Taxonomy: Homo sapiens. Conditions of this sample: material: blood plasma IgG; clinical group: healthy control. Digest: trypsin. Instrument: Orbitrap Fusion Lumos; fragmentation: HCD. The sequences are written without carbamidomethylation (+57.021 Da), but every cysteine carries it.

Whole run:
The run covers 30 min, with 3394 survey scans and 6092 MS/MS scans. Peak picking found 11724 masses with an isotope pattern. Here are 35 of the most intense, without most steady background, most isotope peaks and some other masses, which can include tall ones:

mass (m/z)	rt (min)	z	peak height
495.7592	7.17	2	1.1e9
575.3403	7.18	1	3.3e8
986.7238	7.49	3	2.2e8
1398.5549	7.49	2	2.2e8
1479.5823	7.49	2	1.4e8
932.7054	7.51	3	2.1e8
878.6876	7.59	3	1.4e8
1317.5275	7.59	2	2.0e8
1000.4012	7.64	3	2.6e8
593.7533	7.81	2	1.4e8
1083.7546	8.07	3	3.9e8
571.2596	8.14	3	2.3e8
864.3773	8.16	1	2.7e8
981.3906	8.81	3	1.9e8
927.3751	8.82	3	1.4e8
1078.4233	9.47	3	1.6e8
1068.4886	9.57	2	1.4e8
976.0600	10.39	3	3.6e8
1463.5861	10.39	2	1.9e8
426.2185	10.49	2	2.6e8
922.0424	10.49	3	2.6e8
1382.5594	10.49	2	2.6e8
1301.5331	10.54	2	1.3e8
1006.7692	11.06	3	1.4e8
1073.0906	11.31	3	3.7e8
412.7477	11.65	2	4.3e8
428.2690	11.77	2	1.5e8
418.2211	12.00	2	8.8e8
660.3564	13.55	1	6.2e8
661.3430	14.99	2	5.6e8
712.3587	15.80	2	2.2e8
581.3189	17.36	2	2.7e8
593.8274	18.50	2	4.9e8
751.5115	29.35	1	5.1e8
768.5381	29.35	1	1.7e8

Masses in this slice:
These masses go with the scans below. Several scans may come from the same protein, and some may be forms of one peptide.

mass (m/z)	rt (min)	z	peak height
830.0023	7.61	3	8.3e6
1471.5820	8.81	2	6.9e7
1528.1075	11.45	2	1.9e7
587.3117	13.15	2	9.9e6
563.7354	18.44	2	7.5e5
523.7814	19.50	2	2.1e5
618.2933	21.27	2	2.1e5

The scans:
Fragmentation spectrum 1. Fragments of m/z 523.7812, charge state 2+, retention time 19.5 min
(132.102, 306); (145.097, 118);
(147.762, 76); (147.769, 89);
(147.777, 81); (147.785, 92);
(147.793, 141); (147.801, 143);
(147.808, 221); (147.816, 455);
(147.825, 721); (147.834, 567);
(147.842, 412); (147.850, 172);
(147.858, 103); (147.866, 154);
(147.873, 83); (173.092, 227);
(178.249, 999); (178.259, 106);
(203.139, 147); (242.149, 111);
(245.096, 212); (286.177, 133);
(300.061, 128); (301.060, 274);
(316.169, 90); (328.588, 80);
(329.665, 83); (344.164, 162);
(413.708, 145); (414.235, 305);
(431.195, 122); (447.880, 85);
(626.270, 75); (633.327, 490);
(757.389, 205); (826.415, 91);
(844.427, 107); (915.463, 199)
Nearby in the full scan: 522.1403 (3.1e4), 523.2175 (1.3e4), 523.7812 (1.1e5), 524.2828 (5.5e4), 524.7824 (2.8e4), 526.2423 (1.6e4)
Leading candidate: TALQPM(ox)VSAL
Conf.: fairly high
Alternative assignments: n/a
Protein: Uromodulin (UMOD, P07911)
Identified fragments: 633.327 y6 | 132.102 y1 | 414.235 b4 | 173.092 b2 | 757.389 b7 | 915.463 b9 | 344.164 PM(ox)V internal | 203.139 y2 | 286.177 b3 | 431.195 PM(ox)VS internal | 145.097 a2 | 844.427 b8 | 826.415 b8-H2O

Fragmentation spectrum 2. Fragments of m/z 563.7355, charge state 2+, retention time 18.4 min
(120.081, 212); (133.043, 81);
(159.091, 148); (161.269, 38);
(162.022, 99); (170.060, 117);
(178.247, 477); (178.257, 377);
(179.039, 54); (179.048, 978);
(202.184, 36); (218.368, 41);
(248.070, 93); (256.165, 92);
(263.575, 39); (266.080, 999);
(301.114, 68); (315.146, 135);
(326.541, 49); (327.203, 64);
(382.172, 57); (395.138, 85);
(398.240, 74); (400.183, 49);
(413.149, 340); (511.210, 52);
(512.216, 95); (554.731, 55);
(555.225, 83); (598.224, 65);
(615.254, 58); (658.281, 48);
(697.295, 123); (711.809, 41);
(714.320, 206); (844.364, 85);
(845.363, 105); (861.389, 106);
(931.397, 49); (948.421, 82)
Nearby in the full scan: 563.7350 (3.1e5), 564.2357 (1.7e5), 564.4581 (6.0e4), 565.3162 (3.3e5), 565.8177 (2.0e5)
Leading candidate: WQEGNVFSC
Conf.: high
Alternative assignments: n/a
Protein: Immunoglobulin heavy constant gamma 4 (IGHG4, P01861)
Identified fragments: 266.080 y2 | 179.048 y1 | 413.149 y3 | 120.081 imm(F) | 714.320 b6 | 159.091 imm(W) | 315.146 b2 | 697.295 b6-NH3 | 861.389 b7 | 512.216 y4 | 248.070 y2-H2O | 844.364 b7-NH3 | 395.138 y3-H2O | 555.225 precursor-NH3²⁺ | 948.421 b8 | 133.043 imm(C(cam)) | 301.114 EGN internal | 598.224 b5-NH3 | 615.254 b5 | 554.731 precursor-H2O²⁺ | 931.397 b8-NH3 | 400.183 EGNV internal

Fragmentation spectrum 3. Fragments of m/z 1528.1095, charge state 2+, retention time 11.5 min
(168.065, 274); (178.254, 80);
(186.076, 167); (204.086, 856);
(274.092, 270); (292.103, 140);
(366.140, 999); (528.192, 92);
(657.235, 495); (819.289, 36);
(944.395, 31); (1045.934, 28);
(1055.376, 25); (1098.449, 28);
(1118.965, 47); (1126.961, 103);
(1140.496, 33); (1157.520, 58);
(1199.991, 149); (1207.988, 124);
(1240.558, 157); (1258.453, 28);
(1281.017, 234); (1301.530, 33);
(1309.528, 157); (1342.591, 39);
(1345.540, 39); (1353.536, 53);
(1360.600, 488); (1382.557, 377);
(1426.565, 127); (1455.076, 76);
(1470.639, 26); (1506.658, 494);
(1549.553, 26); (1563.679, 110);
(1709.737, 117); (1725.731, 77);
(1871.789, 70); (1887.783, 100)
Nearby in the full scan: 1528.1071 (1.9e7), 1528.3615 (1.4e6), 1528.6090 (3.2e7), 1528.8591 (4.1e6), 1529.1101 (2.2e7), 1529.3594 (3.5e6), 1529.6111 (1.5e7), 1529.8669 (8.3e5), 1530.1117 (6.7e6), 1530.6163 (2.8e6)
Leading candidate: unknown

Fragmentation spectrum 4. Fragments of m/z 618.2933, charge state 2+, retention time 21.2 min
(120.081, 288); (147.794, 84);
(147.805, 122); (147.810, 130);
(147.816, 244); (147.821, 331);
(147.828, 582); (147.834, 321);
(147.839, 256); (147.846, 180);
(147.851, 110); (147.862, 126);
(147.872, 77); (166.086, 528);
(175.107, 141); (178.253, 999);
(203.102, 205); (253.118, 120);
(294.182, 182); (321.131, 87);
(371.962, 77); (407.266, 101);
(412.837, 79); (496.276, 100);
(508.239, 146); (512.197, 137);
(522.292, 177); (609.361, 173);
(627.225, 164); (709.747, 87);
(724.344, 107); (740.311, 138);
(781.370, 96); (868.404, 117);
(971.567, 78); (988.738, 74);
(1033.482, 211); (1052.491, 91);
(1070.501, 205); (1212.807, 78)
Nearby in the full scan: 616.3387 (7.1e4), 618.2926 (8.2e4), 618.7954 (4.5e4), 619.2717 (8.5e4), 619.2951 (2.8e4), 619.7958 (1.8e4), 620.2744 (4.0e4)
Leading candidate: TTPPVLDSDGSF
Conf.: high
Alternative assignments: n/a
Protein: Immunoglobulin gamma-1 heavy chain (P0DOX5) (or a close relative)
Identified fragments: 166.086 y1 | 120.081 imm(F) | 1033.482 y10 | 203.102 b2 | 1070.501 b11 | 294.182 PPV internal | 522.292 PPVLD internal | 609.361 b6 | 627.225 y6 | 175.107 a2 | 740.311 y7 | 512.197 y5 | 253.118 y2 | 407.266 PPVL internal | 496.276 b5 | 1052.491 b11-H2O

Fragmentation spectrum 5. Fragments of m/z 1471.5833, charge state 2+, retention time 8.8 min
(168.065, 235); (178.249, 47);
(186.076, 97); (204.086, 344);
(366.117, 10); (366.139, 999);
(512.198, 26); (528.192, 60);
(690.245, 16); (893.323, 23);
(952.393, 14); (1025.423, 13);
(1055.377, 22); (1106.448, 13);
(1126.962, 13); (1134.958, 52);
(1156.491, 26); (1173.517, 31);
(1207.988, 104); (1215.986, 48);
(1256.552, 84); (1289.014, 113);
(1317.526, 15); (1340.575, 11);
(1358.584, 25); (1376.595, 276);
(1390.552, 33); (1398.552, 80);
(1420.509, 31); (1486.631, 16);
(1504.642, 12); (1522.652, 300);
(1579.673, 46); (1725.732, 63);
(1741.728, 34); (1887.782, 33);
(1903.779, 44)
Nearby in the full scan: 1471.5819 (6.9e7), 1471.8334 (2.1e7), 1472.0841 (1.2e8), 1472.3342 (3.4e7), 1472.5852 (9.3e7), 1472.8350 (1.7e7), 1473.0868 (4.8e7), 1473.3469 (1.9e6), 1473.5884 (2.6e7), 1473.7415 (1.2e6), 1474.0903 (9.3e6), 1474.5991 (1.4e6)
Leading candidate: unknown

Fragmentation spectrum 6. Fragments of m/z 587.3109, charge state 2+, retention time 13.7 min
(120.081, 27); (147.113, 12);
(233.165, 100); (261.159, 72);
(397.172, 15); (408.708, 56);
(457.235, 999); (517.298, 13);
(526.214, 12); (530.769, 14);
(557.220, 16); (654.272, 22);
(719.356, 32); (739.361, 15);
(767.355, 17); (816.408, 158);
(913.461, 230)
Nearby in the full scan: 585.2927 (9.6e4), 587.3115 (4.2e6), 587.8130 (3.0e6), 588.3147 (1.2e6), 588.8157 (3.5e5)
Leading candidate: IFPPSDEQLK
Conf.: high
Alternative assignments: n/a
Protein: Immunoglobulin kappa light chain (P0DOX7) (or a close relative)
Identified fragments: 457.235 y8²⁺ | 913.461 y8 | 816.408 y7 | 233.165 a2 | 261.159 b2 | 408.708 y7²⁺ | 719.356 y6 | 120.081 imm(F) | 654.272 PPSDEQ internal | 557.220 PSDEQ internal | 397.172 PPSD internal | 530.769 y9²⁺ | 517.298 y4 | 526.214 PPSDE internal | 147.113 y1

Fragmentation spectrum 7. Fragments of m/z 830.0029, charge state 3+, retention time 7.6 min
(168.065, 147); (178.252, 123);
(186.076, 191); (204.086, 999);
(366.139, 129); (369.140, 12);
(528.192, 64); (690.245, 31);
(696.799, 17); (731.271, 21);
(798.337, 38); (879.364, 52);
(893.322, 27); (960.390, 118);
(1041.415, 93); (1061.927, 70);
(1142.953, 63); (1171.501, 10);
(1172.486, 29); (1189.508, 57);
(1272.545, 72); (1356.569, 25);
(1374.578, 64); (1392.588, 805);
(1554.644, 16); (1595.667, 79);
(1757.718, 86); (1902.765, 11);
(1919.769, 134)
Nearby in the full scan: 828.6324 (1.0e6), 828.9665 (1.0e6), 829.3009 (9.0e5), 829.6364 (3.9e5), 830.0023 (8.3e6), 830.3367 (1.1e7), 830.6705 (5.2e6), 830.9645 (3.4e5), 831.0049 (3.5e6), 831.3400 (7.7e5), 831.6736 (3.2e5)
Leading candidate: none found

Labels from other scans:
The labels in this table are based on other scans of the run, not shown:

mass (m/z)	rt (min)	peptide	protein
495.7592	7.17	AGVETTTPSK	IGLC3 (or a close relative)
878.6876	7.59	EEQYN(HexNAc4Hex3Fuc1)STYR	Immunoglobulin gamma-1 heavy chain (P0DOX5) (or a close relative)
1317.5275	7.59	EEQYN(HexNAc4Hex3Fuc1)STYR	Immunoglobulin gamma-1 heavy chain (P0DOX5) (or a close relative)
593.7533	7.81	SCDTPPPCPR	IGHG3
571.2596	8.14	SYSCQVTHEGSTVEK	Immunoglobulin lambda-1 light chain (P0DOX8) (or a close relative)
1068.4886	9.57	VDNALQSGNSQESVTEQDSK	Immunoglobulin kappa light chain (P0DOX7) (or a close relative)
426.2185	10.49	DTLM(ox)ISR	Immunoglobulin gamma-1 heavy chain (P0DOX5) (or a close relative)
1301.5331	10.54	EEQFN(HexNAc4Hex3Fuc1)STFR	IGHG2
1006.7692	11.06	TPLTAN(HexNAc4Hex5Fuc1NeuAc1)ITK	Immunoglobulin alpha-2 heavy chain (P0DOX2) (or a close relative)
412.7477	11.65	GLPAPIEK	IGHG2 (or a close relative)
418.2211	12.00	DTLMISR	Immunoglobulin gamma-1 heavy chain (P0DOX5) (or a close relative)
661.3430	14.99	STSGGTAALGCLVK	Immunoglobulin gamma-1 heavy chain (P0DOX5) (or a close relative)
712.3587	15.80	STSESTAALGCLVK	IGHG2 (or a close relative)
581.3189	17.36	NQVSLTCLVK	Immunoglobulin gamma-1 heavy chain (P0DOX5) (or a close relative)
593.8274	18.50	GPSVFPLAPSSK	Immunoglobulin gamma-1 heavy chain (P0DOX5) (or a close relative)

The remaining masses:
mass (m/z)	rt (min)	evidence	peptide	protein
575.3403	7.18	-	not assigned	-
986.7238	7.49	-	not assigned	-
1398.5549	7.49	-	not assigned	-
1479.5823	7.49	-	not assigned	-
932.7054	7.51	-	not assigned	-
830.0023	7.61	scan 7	not assigned	-
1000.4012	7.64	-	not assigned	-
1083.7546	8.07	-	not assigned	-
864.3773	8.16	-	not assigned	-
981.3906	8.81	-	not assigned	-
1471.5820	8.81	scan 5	not assigned	-
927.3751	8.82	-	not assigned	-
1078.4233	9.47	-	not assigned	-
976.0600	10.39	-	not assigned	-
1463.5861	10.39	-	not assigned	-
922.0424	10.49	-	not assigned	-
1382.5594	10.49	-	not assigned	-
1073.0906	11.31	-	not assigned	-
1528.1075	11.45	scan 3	not assigned	-
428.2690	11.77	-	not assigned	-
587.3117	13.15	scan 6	IFPPSDEQLK	Immunoglobulin kappa light chain (P0DOX7) (or a close relative)
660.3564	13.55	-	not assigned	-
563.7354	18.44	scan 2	WQEGNVFSC	IGHG4
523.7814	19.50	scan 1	TALQPM(ox)VSAL	UMOD
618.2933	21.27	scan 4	TTPPVLDSDGSF	Immunoglobulin gamma-1 heavy chain (P0DOX5) (or a close relative)
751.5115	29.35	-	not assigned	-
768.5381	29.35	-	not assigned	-